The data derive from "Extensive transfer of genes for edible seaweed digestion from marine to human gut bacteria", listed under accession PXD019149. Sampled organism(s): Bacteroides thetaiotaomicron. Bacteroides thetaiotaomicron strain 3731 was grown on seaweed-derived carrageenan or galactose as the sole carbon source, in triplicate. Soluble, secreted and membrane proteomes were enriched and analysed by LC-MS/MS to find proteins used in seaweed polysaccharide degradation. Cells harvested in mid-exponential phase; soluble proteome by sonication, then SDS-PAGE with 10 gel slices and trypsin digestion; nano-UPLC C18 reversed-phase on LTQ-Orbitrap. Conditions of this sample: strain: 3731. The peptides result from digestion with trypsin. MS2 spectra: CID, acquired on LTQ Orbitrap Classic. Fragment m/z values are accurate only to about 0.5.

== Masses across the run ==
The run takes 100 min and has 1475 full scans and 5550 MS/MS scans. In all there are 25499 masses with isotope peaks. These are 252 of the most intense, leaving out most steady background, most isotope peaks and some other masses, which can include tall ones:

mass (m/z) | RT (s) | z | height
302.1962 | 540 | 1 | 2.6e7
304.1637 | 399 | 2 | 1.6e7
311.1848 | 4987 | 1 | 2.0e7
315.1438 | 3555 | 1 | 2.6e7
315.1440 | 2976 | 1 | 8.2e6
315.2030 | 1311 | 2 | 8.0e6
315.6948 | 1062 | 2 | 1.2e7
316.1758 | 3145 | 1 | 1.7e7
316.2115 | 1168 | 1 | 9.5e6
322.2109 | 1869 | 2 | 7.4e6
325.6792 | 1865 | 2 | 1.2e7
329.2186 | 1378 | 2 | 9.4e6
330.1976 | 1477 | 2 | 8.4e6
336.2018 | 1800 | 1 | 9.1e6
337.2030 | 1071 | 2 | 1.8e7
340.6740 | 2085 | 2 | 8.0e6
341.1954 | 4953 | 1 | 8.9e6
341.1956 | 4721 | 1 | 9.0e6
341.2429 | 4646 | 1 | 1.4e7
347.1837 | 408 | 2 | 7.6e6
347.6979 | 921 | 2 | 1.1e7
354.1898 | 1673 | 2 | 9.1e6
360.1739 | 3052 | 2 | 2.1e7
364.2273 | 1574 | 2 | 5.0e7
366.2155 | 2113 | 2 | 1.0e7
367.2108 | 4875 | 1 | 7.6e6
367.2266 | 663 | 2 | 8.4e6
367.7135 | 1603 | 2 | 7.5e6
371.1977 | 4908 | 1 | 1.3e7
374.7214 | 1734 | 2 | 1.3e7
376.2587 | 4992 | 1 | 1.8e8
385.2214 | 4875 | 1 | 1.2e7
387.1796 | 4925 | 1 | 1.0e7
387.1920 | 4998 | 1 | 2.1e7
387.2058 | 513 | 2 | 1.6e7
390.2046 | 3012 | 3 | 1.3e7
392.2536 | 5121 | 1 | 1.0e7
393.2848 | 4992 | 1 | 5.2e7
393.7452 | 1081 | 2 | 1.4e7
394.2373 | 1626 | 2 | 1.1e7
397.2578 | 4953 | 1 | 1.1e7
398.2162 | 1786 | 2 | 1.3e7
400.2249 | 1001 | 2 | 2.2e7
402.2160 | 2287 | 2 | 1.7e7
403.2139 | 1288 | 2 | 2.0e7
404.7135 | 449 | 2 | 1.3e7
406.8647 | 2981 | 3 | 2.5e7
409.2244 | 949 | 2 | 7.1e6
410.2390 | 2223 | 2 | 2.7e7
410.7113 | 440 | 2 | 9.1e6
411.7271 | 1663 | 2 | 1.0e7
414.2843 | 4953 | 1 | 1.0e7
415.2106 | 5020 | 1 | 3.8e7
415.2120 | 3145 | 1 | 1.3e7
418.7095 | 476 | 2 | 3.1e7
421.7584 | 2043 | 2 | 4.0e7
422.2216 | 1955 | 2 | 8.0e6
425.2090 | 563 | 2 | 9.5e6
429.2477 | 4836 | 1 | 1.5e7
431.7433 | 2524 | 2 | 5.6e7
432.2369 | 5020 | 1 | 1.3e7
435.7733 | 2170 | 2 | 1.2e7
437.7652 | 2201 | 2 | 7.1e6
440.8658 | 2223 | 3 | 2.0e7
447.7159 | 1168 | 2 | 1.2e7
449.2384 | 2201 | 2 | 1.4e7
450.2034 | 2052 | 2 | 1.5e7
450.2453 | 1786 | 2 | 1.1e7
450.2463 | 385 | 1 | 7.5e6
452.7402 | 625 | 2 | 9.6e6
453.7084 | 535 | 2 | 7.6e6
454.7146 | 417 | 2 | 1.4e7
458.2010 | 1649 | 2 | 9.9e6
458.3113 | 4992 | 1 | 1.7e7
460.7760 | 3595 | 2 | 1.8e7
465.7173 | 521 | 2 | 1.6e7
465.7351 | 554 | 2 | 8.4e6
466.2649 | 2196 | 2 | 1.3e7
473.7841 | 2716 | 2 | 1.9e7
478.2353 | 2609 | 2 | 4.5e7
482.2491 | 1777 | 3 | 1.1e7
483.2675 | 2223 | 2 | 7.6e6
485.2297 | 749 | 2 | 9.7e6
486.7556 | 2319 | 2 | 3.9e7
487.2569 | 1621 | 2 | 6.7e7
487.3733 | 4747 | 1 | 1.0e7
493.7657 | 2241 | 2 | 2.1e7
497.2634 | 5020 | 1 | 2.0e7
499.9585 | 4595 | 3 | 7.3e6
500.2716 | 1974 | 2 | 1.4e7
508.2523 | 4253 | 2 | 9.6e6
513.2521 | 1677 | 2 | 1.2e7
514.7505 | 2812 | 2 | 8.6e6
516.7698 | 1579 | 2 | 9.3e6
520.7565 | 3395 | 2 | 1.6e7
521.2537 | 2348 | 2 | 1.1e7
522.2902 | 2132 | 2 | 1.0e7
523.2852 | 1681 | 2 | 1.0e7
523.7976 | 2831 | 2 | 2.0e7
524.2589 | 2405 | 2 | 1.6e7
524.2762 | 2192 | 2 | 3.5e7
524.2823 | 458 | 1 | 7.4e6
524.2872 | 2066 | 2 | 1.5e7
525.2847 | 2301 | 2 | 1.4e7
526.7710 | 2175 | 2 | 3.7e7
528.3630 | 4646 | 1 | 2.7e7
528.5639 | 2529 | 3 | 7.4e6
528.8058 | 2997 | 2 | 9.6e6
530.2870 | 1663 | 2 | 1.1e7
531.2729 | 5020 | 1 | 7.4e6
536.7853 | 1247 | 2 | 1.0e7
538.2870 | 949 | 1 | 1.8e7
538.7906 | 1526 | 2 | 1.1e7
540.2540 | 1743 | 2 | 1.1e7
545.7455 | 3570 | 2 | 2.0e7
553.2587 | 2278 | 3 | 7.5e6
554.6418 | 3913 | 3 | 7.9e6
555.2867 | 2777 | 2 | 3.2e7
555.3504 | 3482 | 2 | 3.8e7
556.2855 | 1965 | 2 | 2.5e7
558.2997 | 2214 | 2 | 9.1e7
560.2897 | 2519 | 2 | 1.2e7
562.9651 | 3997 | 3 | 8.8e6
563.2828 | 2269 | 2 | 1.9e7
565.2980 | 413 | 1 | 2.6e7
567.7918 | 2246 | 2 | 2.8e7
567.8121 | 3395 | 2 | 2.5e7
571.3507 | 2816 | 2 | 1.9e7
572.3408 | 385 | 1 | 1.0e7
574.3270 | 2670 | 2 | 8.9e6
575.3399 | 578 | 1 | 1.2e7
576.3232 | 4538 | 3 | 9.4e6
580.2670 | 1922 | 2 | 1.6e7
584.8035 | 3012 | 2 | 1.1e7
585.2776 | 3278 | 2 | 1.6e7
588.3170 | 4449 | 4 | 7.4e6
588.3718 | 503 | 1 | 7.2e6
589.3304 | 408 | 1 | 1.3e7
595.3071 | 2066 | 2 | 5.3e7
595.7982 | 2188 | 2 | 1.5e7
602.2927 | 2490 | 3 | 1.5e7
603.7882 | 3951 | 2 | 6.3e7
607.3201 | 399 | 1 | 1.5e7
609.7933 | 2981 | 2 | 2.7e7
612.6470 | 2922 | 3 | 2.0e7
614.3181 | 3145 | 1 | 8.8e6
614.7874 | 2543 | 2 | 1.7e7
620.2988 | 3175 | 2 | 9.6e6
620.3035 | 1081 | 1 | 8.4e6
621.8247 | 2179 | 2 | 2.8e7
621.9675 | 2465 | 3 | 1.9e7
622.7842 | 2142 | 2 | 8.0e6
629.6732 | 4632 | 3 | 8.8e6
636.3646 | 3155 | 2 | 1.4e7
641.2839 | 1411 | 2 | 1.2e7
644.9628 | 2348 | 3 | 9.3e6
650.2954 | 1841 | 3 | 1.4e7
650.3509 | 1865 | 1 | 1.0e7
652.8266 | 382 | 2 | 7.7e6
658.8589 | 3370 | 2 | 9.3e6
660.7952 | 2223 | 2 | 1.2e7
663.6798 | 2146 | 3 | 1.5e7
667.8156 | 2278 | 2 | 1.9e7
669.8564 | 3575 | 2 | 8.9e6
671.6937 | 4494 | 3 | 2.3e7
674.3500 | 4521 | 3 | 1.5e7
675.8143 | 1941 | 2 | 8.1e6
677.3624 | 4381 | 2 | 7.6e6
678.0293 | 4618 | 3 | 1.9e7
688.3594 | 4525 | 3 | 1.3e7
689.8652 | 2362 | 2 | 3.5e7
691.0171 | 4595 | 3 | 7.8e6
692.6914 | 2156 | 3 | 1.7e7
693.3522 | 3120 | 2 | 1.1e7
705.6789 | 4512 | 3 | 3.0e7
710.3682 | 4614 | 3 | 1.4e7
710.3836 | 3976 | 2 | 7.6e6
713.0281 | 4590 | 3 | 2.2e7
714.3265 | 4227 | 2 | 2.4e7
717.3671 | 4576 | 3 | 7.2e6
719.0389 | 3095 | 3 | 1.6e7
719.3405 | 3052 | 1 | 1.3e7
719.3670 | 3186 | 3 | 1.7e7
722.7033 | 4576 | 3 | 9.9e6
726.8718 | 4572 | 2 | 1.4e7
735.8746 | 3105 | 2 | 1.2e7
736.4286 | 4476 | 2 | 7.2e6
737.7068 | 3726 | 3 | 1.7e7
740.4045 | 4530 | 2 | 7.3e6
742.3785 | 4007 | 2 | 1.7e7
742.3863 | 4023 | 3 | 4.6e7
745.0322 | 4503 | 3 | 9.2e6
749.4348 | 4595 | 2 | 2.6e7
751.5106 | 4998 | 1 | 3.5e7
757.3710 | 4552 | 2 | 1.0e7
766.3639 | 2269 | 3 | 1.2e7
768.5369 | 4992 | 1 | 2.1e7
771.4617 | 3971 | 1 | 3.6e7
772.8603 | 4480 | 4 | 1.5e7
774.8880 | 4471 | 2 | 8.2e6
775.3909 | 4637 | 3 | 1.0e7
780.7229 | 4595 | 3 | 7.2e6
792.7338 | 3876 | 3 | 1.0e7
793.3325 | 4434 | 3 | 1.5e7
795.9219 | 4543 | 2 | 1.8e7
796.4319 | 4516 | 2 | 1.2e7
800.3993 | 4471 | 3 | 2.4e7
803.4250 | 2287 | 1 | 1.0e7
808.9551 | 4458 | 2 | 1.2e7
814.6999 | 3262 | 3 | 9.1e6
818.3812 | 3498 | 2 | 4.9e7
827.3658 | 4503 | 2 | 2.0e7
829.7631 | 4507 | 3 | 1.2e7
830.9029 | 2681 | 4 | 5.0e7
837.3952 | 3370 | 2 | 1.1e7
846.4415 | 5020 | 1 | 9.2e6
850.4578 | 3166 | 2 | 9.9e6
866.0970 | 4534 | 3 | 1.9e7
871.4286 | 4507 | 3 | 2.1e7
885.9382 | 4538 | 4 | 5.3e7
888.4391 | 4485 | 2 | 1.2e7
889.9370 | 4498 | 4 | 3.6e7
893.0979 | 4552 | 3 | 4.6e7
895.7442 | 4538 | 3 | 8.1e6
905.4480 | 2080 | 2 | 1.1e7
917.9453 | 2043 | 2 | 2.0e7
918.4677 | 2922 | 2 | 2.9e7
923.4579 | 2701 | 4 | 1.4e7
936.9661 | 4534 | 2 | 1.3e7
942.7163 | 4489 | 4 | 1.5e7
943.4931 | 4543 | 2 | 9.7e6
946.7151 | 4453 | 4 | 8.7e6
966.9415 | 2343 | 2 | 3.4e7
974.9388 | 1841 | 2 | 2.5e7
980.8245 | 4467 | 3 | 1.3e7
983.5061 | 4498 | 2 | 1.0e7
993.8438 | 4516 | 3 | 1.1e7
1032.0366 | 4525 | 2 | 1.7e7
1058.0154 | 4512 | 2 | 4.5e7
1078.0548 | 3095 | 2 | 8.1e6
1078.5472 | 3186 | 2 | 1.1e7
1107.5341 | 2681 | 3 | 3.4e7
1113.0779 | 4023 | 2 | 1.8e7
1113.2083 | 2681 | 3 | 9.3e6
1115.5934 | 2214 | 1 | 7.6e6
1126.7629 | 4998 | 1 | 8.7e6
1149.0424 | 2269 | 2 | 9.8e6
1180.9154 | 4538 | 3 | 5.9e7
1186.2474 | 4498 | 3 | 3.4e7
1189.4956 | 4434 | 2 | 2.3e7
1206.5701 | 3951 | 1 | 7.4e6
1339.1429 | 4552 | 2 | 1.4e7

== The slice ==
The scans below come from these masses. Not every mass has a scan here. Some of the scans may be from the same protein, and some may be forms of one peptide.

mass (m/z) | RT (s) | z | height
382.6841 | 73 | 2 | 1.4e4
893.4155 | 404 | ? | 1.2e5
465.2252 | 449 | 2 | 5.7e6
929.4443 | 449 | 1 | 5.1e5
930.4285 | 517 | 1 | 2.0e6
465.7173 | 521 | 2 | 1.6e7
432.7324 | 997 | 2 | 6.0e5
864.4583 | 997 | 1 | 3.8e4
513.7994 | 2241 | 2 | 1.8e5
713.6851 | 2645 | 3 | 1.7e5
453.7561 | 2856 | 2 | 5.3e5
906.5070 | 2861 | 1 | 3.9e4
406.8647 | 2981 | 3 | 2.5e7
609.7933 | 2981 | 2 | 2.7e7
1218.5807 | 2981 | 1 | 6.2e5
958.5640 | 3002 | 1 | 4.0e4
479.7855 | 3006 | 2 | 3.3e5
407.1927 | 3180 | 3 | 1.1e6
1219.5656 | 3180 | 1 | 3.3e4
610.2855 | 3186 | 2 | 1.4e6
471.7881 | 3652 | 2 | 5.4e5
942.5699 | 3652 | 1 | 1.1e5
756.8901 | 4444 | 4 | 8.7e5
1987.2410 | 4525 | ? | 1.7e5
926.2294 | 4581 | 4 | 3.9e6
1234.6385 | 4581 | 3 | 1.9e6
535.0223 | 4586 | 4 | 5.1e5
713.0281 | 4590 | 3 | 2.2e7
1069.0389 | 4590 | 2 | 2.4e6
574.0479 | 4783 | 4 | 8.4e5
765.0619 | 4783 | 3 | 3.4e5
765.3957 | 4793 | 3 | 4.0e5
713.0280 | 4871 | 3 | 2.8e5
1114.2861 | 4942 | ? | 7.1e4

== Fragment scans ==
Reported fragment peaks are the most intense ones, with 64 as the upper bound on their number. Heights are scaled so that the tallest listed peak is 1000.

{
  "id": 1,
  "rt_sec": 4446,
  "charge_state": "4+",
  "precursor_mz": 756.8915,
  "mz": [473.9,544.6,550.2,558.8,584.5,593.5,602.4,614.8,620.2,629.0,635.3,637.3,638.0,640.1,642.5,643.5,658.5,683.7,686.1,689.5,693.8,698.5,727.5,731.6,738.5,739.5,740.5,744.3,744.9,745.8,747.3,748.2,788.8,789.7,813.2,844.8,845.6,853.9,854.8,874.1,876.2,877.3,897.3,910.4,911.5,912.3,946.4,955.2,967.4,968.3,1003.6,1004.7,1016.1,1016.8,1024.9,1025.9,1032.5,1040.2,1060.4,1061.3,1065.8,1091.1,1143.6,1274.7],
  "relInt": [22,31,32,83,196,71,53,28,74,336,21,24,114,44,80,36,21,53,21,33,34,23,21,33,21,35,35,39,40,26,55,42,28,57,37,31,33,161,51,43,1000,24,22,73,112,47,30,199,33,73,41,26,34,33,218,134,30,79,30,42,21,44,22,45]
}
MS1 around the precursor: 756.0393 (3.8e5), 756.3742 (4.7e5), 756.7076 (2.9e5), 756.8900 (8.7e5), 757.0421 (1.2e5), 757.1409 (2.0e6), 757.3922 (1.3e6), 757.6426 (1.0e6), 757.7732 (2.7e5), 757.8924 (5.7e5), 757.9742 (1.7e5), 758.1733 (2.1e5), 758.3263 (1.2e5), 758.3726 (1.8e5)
Ranked matches:
#1 RGEIQNFTGISAPFEVPEHPALALDTSK | strong, 90%
From: Adenylyl-sulfate kinase (cysC, A0A174PUL1)
Matched peaks:
b10++	558.8
b5 or y16+++	584.5
b12-H2O++	629.0
b12++	638.0
b6	698.5
y7	747.3
b7	845.6
y16++	876.2
y17++	911.5
b8	946.4
y18++	955.2
b9	1003.6
b9 isotope	1004.7
y20++	1040.2
b12	1274.7

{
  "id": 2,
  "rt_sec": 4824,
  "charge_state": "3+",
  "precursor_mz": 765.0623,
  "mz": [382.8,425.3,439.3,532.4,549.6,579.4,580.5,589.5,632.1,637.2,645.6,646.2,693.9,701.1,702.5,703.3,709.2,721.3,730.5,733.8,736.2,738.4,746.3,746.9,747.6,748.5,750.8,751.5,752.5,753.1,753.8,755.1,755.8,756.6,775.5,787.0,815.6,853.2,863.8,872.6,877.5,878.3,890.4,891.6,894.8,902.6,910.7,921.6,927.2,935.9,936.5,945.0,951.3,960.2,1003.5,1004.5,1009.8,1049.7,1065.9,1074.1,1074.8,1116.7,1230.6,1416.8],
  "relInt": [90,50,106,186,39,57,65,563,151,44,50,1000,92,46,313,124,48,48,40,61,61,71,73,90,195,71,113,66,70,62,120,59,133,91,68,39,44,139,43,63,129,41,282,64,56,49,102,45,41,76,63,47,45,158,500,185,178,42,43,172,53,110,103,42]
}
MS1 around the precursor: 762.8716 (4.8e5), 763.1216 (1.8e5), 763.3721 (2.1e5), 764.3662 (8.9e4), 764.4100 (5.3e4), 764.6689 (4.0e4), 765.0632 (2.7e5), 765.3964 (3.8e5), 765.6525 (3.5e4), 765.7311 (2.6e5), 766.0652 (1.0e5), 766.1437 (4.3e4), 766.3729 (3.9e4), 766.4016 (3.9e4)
Ranked matches:
#1 RADHVNALWNIIDWDVVEK | very strong, 99%
From: Superoxide dismutase (sodB, A0A174I3E0)
Matched peaks:
b7++	382.8
b8++	439.3
b9++	532.4
b5	579.4
b10++	589.5
b11++	646.2
b12++	702.5
b13-H2O++	750.8
y6	775.5
b14++	853.2
b8	877.5
b8 isotope	878.3
y7	890.4
y7 isotope	891.6
b15++	910.7
b16++	960.2
y8	1003.5
y8 isotope	1004.5
b17++	1009.8
b18++	1074.1
y9	1116.7
y10	1230.6
y11	1416.8

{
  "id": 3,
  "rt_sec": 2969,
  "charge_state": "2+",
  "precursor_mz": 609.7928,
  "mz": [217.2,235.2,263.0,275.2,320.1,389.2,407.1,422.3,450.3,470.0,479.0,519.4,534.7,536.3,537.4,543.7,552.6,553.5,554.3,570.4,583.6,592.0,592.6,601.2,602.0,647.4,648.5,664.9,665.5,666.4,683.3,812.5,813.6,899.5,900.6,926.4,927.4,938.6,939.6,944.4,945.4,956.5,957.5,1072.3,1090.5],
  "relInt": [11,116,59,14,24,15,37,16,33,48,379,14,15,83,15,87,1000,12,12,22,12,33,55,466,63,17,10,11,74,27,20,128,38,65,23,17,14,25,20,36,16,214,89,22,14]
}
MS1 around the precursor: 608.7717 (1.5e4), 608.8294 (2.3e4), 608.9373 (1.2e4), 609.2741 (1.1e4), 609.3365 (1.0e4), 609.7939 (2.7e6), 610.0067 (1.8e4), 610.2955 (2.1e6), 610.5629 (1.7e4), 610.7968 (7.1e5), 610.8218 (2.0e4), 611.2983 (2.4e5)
Ranked matches:
#1 DFGSFENFKK | very strong, 99%
From: Superoxide dismutase (sodB, A0A174I3E0)
Matched peaks:
a2	235.2
b2	263.0
y2	275.2
b3	320.1
b4	407.1
y3	422.3
y7++	450.3
y8++	479.0
y4	536.3
y4 isotope	537.4
y9-H2O++ or y9-NH3++	543.7
y9++	552.6
parent-H2O++	601.2
y5	665.5
y5 isotope	666.4
b6	683.3
y6	812.5
y6 isotope	813.6
y7	899.5
y7 isotope	900.6
y8-H2O	938.6
b8	944.4
b8 isotope	945.4
y8	956.5
y8 isotope	957.5

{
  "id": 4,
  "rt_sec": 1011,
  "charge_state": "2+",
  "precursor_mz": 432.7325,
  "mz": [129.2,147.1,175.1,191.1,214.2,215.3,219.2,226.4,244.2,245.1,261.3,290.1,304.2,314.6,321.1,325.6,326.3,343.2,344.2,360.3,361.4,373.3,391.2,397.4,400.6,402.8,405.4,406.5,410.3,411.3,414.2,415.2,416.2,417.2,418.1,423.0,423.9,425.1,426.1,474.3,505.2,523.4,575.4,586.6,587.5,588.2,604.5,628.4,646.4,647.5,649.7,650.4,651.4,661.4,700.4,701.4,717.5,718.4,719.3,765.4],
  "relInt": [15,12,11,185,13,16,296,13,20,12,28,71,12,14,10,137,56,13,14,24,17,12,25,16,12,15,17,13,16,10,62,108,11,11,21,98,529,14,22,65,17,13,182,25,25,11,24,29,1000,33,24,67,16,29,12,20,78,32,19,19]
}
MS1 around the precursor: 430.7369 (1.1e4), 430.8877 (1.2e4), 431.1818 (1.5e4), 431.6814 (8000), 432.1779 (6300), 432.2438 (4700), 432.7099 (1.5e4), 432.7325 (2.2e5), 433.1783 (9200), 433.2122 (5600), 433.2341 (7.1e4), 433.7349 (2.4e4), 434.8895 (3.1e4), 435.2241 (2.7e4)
Ranked matches:
#1 FAATNVNK | very strong, 99%
From: Xanthine phosphoribosyltransferase (xpt, Q8AAN7)
Matched peaks:
a2	191.1
b2	219.2
y2-NH3	244.2
y2	261.3
b3	290.1
y3	360.3
b4	391.2
parent-H2O++	423.9
y4	474.3
y5	575.4
b6	604.5
y6-H2O	628.4
y6	646.4
y6 isotope	647.5
b7-NH3	701.4
y7	717.5

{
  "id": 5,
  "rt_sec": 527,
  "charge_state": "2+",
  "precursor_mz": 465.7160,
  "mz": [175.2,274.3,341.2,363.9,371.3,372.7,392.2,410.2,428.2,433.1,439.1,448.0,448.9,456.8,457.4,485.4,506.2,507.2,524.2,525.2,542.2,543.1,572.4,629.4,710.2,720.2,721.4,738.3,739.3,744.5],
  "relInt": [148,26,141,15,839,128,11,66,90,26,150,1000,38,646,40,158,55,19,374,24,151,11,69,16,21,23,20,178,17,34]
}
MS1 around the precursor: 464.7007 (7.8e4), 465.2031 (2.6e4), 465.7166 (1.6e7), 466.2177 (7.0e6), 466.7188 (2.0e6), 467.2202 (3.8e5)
Ranked matches:
#1 EGN(deam)GSNPVR | very strong, 99%
From: Superoxide dismutase (sodB, A0A174I3E0)
Matched peaks:
y1	175.2
y2	274.3
b4-H2O	341.2
y3	371.3
y7++	372.7
b5-H2O	428.2
parent-H2O++	456.8
y4	485.4
b6-H2O	542.2
b6-H2O isotope	543.1
y5	572.4
b8-H2O	738.3
y7	744.5

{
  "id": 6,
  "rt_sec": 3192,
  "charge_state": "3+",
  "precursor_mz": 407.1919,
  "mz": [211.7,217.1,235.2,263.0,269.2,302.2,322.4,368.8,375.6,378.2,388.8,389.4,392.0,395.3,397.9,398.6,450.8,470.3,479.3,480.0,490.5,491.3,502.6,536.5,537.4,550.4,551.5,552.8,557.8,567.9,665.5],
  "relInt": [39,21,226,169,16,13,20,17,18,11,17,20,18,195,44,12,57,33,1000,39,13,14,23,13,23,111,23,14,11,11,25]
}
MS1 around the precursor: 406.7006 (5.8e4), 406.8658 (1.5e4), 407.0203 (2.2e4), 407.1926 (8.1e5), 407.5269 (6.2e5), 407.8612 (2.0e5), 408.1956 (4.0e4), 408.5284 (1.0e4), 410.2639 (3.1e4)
Relative to scan 3, this peptide measures about 0.98 Da heavier. Recurring here: scan 3's b2, y7++ and y8++.
Ranked matches:
#1 DFGSFEN(deam)FKK | strong, 95%
From: Superoxide dismutase (sodB, A0A174I3E0)
Matched peaks:
y3++	211.7
a2	235.2
b2	263.0
y7++	450.8
y8-H2O++	470.3
y8++	479.3

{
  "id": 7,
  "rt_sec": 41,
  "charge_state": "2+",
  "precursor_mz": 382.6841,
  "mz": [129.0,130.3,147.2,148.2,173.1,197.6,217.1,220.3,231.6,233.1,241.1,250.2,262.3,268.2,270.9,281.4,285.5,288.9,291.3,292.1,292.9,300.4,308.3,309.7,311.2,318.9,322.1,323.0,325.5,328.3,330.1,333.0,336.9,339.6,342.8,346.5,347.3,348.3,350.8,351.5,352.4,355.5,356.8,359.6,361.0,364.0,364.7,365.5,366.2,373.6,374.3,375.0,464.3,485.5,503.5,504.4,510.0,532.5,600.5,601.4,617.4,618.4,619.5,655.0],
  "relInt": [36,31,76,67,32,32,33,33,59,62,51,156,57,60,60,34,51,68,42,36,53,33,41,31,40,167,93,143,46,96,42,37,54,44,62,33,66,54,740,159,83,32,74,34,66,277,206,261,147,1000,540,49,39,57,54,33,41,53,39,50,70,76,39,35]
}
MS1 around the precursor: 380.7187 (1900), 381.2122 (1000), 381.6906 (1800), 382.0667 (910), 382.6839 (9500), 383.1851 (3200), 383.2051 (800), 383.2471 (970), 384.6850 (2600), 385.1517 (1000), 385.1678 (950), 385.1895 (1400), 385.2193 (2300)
Ranked matches: no peptide assigned

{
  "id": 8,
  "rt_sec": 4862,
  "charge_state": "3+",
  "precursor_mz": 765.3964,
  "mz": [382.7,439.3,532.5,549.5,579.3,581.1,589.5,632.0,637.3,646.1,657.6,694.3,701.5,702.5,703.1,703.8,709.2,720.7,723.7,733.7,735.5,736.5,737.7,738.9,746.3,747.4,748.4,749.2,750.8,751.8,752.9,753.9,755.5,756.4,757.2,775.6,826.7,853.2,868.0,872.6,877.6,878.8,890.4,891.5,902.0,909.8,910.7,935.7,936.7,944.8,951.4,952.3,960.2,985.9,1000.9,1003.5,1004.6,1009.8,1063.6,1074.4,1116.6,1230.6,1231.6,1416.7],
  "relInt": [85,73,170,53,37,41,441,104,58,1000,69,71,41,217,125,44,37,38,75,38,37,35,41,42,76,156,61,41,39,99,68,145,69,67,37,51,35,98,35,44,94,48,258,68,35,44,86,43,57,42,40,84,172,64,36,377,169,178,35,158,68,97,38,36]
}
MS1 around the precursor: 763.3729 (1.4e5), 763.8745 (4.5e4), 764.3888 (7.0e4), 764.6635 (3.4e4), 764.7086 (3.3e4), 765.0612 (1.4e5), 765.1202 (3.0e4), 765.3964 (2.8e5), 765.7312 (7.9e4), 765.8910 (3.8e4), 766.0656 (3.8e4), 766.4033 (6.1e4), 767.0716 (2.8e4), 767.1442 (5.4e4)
Ranked matches:
#1 RADHVNALWNIIDWDVVEK isolated at M+1 | very strong, 99%
From: Superoxide dismutase (sodB, A0A174I3E0)
Matched peaks:
b7++	382.7
b8++	439.3
b9++	532.5
b5	579.3
b10++	589.5
b11++	646.1
b12++	702.5
b7-H2O	746.3
b7-NH3	747.4
b7-NH3 isotope	748.4
b14++	853.2
b8	877.6
b8 isotope	878.8
y7	890.4
y7 isotope	891.5
b15++	910.7
b16++	960.2
y8	1003.5
y8 isotope	1004.6
b17++	1009.8
b9	1063.6
b18++	1074.4
y9	1116.6
y10	1230.6
y10 isotope	1231.6
y11	1416.7

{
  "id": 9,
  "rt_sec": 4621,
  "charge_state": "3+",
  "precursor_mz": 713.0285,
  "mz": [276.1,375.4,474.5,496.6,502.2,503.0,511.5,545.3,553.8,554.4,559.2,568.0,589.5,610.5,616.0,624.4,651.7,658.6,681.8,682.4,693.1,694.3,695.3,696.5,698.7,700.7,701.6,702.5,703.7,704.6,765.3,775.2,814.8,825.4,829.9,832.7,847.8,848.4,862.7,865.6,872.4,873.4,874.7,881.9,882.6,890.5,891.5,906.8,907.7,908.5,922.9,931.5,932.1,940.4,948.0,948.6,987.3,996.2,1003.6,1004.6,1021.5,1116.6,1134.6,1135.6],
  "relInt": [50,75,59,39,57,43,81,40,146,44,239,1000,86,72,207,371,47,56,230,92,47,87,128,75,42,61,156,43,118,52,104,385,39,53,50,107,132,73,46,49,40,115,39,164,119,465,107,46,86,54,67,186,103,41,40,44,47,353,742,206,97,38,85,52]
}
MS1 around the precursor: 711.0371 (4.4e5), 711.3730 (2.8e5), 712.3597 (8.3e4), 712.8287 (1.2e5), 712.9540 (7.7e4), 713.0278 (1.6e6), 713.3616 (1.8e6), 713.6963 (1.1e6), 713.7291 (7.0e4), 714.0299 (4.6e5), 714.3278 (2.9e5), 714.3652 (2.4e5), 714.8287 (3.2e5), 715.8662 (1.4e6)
Relative to scan 2, this peptide measures about 156.10 Da lighter. Recurring here: that scan's y7 and y8. Moved by the same mass, divided by the ion's charge: that scan's b10++ to 511.5 (b9++ here), b11++ to 568.0 (b10++ here), b12++ to 624.4 (b11++ here), b15++ to 832.7 (b14++ here), b16++ to 881.9 (b15++ here).
Ranked matches:
#1 ADHVNALWNIIDWDVVEK | very strong, 99%
From: Superoxide dismutase (sodB, A0A174I3E0)
Matched peaks:
y2	276.1
y3	375.4
b9++	511.5
b10++	568.0
y5	589.5
b11++	624.4
b12++	681.8
y12++	765.3
y6 or b13++	775.2
b14++	832.7
y7-H2O	872.4
b15++	881.9
y7	890.5
y7 isotope	891.5
y15++	907.7
b16++	931.5
b17++	996.2
y8	1003.6
y8 isotope	1004.6
b9	1021.5
b10	1134.6
b10 isotope	1135.6

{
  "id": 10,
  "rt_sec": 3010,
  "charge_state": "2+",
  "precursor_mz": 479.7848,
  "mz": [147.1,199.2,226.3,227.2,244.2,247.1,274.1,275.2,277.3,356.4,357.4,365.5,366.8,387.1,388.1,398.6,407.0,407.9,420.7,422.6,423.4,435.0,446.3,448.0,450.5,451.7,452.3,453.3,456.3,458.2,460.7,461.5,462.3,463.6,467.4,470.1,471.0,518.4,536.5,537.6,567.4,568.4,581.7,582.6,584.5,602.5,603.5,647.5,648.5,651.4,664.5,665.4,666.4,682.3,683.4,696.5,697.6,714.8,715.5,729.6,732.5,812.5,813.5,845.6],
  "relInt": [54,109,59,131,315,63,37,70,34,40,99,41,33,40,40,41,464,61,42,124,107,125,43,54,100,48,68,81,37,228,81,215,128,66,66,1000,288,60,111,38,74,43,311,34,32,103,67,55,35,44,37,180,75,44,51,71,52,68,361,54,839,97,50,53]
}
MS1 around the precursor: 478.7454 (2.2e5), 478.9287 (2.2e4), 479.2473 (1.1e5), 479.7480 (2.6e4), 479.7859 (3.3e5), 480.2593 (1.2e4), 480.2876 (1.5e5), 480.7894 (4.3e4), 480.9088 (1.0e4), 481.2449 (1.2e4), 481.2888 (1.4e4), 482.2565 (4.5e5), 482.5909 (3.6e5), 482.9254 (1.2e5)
Ranked matches:
#1 LLEM(ox)VLPK | very strong, 99%
From: Adenylyl-sulfate kinase (cysC, A0A174PUL1)
Matched peaks:
y1	147.1
a2	199.2
y2-H2O	226.3
b2	227.2
y2	244.2
b3	356.4
y3	357.4
y4	456.3
b5-H2O	584.5
b5	602.5
b6	715.5
y6	732.5
b7	812.5
b7 isotope	813.5
y7	845.6

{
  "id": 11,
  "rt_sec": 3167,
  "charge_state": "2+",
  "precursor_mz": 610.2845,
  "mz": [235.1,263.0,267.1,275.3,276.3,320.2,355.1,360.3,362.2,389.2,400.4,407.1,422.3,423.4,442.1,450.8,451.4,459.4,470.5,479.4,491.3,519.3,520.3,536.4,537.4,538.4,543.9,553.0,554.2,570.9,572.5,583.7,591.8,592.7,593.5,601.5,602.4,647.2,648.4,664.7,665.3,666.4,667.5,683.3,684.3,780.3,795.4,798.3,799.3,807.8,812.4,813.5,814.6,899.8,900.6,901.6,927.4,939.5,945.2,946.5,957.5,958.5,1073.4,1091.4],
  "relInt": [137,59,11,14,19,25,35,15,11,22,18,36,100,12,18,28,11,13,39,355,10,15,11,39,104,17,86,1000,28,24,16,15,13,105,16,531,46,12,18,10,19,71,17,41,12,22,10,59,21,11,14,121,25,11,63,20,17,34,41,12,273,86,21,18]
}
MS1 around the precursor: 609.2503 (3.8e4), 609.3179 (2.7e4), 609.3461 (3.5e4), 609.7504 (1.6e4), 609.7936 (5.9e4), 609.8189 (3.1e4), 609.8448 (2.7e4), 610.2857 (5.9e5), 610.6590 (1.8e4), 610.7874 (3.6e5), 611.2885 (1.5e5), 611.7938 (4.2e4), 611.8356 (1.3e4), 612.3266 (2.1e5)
Same neutral mass as scan 6, at another charge and at about the same time. Recurring here: scan 6's b2, y7++ and y8++.
Ranked matches:
#1 DFGSFEN(deam)FKK | very strong, 99%
From: Superoxide dismutase (sodB, A0A174I3E0)
Matched peaks:
a2	235.1
b2	263.0
b3	320.2
b4-H2O	389.2
b4	407.1
y3	422.3
y3 isotope	423.4
y7++	450.8
y8++	479.4
y4	537.4
y4 isotope	538.4
y9-H2O++	543.9
y9++	553.0
parent-H2O++	601.5
y5	666.4
y5 isotope	667.5
b6	683.3
b6 isotope	684.3
b7-H2O	780.3
b7	798.3
b7 isotope	799.3
y6	813.5
y6 isotope	814.6
y7	900.6
y7 isotope	901.6
y8-H2O	939.5
b8	945.2
y8	957.5
y8 isotope	958.5
b9	1073.4

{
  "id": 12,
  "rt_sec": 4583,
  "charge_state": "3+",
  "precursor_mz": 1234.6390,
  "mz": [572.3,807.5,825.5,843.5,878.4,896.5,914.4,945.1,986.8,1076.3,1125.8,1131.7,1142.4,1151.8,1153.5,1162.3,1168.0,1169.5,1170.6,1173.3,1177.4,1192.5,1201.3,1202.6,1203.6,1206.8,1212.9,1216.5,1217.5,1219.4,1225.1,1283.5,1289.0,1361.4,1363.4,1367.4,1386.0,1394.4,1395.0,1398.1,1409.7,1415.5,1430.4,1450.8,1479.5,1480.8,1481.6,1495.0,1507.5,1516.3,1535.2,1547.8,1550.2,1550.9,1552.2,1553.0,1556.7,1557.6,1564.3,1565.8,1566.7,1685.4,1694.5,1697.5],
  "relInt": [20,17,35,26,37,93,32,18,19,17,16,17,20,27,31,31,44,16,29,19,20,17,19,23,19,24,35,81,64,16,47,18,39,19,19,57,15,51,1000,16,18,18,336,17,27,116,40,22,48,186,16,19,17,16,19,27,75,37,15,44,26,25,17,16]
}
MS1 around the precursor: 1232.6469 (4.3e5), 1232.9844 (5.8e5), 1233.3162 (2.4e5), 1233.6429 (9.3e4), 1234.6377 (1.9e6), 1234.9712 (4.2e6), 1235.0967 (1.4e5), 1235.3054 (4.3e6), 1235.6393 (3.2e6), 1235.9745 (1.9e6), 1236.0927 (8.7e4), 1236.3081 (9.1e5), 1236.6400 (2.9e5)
Ranked matches:
#1 TVEEIVATAPDGAIFNNAGQVLNHNLYFLQFAPK | strong, 90%
From: Superoxide dismutase (sodB, A0A174I3E0)
Matched peaks:
b8-H2O	825.5
b8	843.5
b9-H2O	896.5
b9	914.4
y21-NH3++	1216.5
y25++	1395.0
y26++	1430.4
y27++	1480.8
y28++	1516.3
y29++	1565.8
b31-H2O++	1685.4

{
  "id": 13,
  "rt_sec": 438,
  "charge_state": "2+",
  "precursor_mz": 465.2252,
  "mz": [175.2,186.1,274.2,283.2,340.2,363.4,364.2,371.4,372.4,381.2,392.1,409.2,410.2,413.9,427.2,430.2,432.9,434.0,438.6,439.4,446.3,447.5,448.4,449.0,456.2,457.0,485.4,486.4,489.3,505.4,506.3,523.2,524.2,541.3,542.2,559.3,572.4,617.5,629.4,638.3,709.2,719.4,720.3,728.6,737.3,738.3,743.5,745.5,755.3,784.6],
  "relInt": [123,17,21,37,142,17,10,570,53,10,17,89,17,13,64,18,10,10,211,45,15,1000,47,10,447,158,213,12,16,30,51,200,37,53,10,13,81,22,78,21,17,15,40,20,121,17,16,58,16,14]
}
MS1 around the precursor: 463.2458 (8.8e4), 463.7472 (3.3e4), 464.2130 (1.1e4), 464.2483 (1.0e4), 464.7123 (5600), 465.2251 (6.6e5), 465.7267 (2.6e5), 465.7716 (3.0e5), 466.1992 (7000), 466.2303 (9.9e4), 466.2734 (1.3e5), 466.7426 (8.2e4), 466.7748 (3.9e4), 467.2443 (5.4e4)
Against scan 5, this peptide measures about 0.98 Da lighter. The peaks in common include that scan's y1, y2, y3, y4 and y5.
Ranked matches:
#1 EGNGSNPVR | very strong, 99%
From: Superoxide dismutase (sodB, A0A174I3E0)
Matched peaks:
y1	175.2
y2	274.2
b3-H2O	283.2
b4-H2O	340.2
y3	371.4
b5-H2O	427.2
parent-H2O++	456.2
y4	485.4
y4 isotope	486.4
b6-H2O	541.3
y5	572.4
y6	629.4
b7-H2O	638.3
b8-H2O	737.3

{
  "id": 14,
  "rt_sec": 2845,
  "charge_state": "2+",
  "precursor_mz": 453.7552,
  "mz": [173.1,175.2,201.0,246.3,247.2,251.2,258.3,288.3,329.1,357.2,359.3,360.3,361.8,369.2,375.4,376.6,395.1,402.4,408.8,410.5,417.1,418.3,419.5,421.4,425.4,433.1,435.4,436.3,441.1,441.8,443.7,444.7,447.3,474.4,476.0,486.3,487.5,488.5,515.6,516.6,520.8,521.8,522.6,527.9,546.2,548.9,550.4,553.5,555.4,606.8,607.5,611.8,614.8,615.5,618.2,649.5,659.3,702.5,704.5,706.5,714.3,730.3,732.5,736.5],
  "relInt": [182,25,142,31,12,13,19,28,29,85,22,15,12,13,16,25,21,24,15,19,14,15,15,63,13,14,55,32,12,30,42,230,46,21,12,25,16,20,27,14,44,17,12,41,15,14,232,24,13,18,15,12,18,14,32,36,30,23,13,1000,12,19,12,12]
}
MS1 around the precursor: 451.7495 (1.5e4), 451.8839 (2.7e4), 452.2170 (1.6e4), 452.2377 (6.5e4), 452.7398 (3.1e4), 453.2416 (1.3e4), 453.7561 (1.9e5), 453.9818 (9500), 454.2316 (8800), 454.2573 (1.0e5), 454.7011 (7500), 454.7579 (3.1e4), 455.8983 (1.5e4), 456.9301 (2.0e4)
Ranked matches:
#1 SIGVEFVR | very strong, 99%
From: Xanthine phosphoribosyltransferase (xpt, Q8AAN7)
Matched peaks:
a2	173.1
y1	175.2
b2	201.0
b4	357.2
y3	421.4
parent-H2O++	444.7
b5	486.3
y4	550.4
y5	649.5
y6	706.5

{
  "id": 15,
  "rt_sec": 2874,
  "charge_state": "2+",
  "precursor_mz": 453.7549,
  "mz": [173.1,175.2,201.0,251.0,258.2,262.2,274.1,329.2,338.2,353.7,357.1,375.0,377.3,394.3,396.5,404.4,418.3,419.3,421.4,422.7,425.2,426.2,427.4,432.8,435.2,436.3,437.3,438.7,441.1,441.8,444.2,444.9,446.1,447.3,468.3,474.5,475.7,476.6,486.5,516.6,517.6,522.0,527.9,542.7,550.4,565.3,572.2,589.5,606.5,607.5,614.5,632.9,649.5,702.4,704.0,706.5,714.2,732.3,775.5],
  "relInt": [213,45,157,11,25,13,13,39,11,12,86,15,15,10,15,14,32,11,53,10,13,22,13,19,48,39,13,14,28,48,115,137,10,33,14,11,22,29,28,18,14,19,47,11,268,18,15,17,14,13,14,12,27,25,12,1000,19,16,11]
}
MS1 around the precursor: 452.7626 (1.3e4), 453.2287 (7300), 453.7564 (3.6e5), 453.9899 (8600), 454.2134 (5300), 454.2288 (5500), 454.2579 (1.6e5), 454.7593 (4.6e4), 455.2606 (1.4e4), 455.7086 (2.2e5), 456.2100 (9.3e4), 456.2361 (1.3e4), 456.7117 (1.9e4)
Same precursor as scan 14 and at about the same time. The peaks in common include that scan's b2, b4, b5, y1, y3, y4, y5 and y6.
Ranked matches:
#1 SIGVEFVR | very strong, 99%
From: Xanthine phosphoribosyltransferase (xpt, Q8AAN7)
Matched peaks:
a2	173.1
y1	175.2
b2	201.0
b3	258.2
b4	357.1
y3	421.4
parent-H2O++	444.9
b5	486.5
y4	550.4
y5	649.5
y6	706.5

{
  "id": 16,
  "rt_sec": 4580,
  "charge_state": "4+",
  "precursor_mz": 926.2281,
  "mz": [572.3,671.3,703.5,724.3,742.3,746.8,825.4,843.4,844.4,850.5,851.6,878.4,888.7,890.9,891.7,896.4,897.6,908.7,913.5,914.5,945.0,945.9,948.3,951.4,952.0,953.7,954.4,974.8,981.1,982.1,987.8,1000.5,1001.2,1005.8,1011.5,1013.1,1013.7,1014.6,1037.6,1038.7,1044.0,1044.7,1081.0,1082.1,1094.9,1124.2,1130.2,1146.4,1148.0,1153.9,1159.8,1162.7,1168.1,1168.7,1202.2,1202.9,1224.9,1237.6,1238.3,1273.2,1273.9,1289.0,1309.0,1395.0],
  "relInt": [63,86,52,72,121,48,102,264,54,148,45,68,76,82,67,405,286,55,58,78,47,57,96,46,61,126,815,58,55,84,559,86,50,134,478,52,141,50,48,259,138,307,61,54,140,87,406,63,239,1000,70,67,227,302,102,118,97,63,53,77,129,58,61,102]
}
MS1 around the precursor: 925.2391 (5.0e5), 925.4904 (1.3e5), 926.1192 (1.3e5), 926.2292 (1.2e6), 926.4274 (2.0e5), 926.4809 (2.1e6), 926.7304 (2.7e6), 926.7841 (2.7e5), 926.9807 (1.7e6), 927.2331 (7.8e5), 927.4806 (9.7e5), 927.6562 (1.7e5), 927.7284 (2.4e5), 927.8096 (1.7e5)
The same neutral mass as scan 12, at another charge and at about the same time. The peaks in common include that scan's b8, b9 and y25++.
Ranked matches:
#1 TVEEIVATAPDGAIFNNAGQVLNHNLYFLQFAPK | very strong, 99%
From: Superoxide dismutase (sodB, A0A174I3E0)
Matched peaks:
b6	671.3
b7-H2O	724.3
b7	742.3
b8-H2O	825.4
b8	843.4
b8 isotope	844.4
y7	850.5
y7 isotope	851.6
b9-H2O	896.4
b9	914.5
y16++	945.0
y26+++	953.7
y27+++	987.8
b20++	1000.5
b10	1011.5
y18++	1037.6
y19++	1094.9
y20++ or y32+++	1168.1
y21++	1224.9
y25++	1395.0

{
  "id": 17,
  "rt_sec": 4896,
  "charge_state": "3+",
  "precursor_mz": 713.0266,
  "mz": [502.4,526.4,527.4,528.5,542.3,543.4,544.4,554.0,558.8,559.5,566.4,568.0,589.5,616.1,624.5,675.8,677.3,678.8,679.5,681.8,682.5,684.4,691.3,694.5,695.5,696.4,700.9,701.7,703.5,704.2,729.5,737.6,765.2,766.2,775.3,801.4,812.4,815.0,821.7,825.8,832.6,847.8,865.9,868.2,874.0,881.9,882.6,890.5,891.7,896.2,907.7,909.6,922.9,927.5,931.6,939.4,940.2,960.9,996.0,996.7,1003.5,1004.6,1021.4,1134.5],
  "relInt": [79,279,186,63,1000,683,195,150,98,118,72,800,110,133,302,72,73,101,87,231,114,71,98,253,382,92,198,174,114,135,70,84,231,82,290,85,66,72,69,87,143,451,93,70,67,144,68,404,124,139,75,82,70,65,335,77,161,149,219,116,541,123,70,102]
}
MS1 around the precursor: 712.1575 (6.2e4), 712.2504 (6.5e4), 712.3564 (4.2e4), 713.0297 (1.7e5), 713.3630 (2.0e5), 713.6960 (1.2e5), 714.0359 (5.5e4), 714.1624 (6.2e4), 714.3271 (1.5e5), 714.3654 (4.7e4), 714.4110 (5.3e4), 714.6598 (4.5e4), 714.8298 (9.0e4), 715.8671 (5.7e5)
The same precursor as scan 9, but 5 min later. Recurring here: scan 9's b14++, b15++, b16++, b17++, y5, y7, y8 and y12++.
Ranked matches:
#1 ADHVNALWNIIDWDVVEK | very strong, 99%
From: Superoxide dismutase (sodB, A0A174I3E0)
Matched peaks:
y9++ or b10-H2O++	558.8
b10++	568.0
y5	589.5
y10++	616.1
b11++	624.5
b12++	681.8
y12++	765.2
y6	775.3
b14++	832.6
b15++	881.9
y7	890.5
b16++	931.6
b17++	996.0
y8	1003.5
y8 isotope	1004.6
b9	1021.4
b10	1134.5

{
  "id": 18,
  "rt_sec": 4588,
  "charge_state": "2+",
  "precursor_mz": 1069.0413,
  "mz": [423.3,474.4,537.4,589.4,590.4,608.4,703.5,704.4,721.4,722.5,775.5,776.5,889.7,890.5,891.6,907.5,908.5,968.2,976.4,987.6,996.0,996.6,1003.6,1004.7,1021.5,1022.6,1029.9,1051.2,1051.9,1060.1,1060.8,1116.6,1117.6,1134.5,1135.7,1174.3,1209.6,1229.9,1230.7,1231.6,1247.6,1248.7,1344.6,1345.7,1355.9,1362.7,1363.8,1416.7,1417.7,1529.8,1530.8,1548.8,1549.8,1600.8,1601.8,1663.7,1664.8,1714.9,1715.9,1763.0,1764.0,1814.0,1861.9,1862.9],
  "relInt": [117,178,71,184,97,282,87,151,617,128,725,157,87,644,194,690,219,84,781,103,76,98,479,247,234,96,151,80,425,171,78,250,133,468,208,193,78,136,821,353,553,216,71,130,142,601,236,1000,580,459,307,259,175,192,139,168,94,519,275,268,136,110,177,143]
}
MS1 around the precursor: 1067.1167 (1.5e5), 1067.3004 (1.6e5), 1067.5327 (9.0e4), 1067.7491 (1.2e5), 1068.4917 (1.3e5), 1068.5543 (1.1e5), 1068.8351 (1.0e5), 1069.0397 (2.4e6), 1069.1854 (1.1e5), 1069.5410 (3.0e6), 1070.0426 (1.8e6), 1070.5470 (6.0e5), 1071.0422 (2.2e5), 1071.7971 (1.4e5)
The same neutral mass as scan 9, in a different charge state. The peaks in common include that scan's b9, b10, b17++, y5, y7 and y8.
Ranked matches:
#1 ADHVNALWNIIDWDVVEK | very strong, 99%
From: Superoxide dismutase (sodB, A0A174I3E0)
Matched peaks:
b4	423.3
y4	474.4
b5	537.4
y5	589.4
b6	608.4
b7-H2O	703.5
b7-NH3	704.4
b7	721.4
b7 isotope	722.5
y6	775.5
y6 isotope	776.5
y7	890.5
y7 isotope	891.6
b8 or y15++	907.5
y16++	976.4
b17++	996.0
y8	1003.6
y8 isotope	1004.7
b9	1021.5
b9 isotope	1022.6
parent-H2O++	1060.1
parent-NH3++	1060.8
y9 or b10-H2O	1116.6
b10	1134.5
b10 isotope	1135.7
y10	1230.7
y10 isotope	1231.6
b11	1247.6
b11 isotope	1248.7
b12-H2O	1344.6
b12-NH3	1345.7
b12	1362.7
b12 isotope	1363.8
y11	1416.7
y11 isotope	1417.7
y12	1529.8
y12 isotope	1530.8
b13	1548.8
b13 isotope	1549.8
y13	1600.8
y13 isotope	1601.8
b14	1663.7
b14 isotope	1664.8
y14	1714.9
y14 isotope	1715.9
b15	1763.0
b15 isotope	1764.0
y15	1814.0
b16	1861.9
b16 isotope	1862.9

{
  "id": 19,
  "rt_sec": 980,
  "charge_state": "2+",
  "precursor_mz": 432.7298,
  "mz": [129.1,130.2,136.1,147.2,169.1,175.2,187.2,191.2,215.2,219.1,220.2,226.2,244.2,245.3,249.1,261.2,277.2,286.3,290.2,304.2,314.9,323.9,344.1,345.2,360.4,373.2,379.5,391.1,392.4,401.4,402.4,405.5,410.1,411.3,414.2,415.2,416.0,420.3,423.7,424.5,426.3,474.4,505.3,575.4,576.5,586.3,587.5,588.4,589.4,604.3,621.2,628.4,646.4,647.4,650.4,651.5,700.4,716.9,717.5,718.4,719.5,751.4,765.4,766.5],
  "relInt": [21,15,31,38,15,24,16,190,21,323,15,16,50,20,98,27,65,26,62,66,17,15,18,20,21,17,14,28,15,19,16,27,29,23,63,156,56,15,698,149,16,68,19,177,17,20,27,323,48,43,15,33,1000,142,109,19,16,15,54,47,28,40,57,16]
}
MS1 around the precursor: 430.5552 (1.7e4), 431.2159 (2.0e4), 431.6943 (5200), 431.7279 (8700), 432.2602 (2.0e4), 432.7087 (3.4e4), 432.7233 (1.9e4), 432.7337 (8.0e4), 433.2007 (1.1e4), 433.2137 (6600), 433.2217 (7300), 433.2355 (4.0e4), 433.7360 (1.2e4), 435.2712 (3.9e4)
The same precursor as scan 4. Shared peaks include that scan's b4, b6, y2, y3, y4, y5, y6 and y7.
Ranked matches:
#1 FAATNVNK | very strong, 99%
From: Xanthine phosphoribosyltransferase (xpt, Q8AAN7)
Matched peaks:
y1-H2O	129.1
y1	147.2
a2	191.2
b2	219.1
y2-NH3	244.2
y2	261.2
b3	290.2
y3	360.4
b4	391.1
parent-H2O++	423.7
y4	474.4
y5	575.4
y5 isotope	576.5
b6-H2O	586.3
b6	604.3
y6-H2O	628.4
y6	646.4
y6 isotope	647.4
y7	717.5
b7	718.4
b7 isotope	719.5

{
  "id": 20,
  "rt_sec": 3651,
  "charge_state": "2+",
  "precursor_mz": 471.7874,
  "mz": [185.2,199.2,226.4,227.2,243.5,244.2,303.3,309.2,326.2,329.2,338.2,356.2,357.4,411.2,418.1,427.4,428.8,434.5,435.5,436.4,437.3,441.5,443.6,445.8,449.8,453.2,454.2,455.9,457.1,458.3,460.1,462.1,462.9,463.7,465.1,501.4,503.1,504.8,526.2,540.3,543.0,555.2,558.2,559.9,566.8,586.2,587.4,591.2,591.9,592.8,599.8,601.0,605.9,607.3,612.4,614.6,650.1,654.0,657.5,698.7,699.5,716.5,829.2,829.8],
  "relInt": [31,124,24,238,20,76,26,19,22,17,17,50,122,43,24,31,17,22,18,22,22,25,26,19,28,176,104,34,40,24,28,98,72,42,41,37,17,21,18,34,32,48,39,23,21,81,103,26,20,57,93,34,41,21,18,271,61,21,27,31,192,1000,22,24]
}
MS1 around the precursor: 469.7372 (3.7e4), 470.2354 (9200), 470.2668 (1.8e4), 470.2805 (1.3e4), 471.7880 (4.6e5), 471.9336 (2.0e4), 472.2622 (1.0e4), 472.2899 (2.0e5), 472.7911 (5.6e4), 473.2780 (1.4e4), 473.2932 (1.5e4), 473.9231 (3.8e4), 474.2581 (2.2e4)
Against scan 10, the neutral mass is about 15.99 Da lighter. Shared peaks include scan 10's b2, b3, y2 and y3. Shifted by that mass: that scan's b6 to 699.5, y6 to 716.5.
Ranked matches:
#1 LLEMVLPK | very strong, 99%
From: Adenylyl-sulfate kinase (cysC, A0A174PUL1)
Matched peaks:
a2	199.2
b2	227.2
y2	244.2
b3-H2O	338.2
b3	356.2
y3	357.4
y5	587.4
b6	699.5
y6	716.5

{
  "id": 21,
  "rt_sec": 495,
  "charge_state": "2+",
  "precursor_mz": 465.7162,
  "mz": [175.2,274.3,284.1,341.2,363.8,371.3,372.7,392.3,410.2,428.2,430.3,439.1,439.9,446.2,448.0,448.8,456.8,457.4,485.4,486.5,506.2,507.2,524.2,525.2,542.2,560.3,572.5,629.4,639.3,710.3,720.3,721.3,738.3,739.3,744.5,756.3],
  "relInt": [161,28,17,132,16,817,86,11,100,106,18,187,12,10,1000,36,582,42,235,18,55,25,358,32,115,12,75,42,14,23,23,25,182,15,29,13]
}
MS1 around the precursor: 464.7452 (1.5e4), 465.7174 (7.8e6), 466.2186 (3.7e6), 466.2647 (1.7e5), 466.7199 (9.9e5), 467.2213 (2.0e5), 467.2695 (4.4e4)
The same precursor as scan 5. Recurring here: that scan's y1, y2, y3, y4, y5, y7 and y7++.
Ranked matches:
#1 EGN(deam)GSNPVR | very strong, 99%
From: Superoxide dismutase (sodB, A0A174I3E0)
Matched peaks:
y1	175.2
y2	274.3
b3-H2O	284.1
b4-H2O	341.2
y3	371.3
y7++	372.7
b5-H2O	428.2
b5	446.2
parent-H2O++	456.8
y4	485.4
y4 isotope	486.5
b6-H2O	542.2
b6	560.3
y5	572.5
y6	629.4
b8-H2O	738.3
y7	744.5

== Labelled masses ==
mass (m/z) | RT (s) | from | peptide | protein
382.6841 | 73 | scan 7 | not assigned | -
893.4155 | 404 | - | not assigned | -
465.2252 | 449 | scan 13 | EGNGSNPVR | sodB
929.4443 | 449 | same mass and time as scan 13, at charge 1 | EGNGSNPVR | sodB
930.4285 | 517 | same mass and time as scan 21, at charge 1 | EGN(deam)GSNPVR | sodB
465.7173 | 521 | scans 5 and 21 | EGN(deam)GSNPVR | sodB
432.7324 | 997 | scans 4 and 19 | FAATNVNK | xpt
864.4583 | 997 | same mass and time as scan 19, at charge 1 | FAATNVNK | xpt
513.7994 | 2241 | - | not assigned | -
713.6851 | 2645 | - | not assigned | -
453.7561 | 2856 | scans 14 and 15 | SIGVEFVR | xpt
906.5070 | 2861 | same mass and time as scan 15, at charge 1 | SIGVEFVR | xpt
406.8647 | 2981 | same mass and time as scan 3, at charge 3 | DFGSFENFKK | sodB
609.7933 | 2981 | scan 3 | DFGSFENFKK | sodB
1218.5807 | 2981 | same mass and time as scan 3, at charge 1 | DFGSFENFKK | sodB
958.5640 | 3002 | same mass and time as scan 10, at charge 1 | LLEM(ox)VLPK | cysC
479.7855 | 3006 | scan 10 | LLEM(ox)VLPK | cysC
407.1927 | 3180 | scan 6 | DFGSFEN(deam)FKK | sodB
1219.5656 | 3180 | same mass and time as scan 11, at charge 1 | DFGSFEN(deam)FKK | sodB
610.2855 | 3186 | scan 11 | DFGSFEN(deam)FKK | sodB
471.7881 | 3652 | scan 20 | LLEMVLPK | cysC
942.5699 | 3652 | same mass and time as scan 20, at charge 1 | LLEMVLPK | cysC
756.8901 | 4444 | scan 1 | RGEIQNFTGISAPFEVPEHPALALDTSK | cysC
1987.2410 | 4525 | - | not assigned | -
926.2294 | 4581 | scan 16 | TVEEIVATAPDGAIFNNAGQVLNHNLYFLQFAPK | sodB
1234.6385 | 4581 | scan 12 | TVEEIVATAPDGAIFNNAGQVLNHNLYFLQFAPK | sodB
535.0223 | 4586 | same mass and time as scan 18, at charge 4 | ADHVNALWNIIDWDVVEK | sodB
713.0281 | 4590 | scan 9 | ADHVNALWNIIDWDVVEK | sodB
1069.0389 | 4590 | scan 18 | ADHVNALWNIIDWDVVEK | sodB
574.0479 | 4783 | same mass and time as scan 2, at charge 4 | RADHVNALWNIIDWDVVEK | sodB
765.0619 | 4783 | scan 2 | RADHVNALWNIIDWDVVEK | sodB
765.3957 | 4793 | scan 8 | RADHVNALWNIIDWDVVEK isolated at M+1 | sodB
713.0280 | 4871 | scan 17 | ADHVNALWNIIDWDVVEK | sodB
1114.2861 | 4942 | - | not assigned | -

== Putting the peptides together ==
- Scans 1, 10 and 20: 2 peptides of Adenylyl-sulfate kinase (cysC, A0A174PUL1). These scans cover residues 153-180 and 190-197 of its 201 residues.
- Scans 2, 3, 5, 6, 8, 9, 11, 12, 13, 16, 17, 18 and 21: 5 peptides of Superoxide dismutase (sodB, A0A174I3E0). These scans cover residues 64-97, 114-123, 153-161 and 185-203 of its 205 residues.
- Scans 4, 14, 15 and 19: 2 peptides of Xanthine phosphoribosyltransferase (xpt, Q8AAN7). These scans cover residues 37-44 and 46-53 of its 190 residues.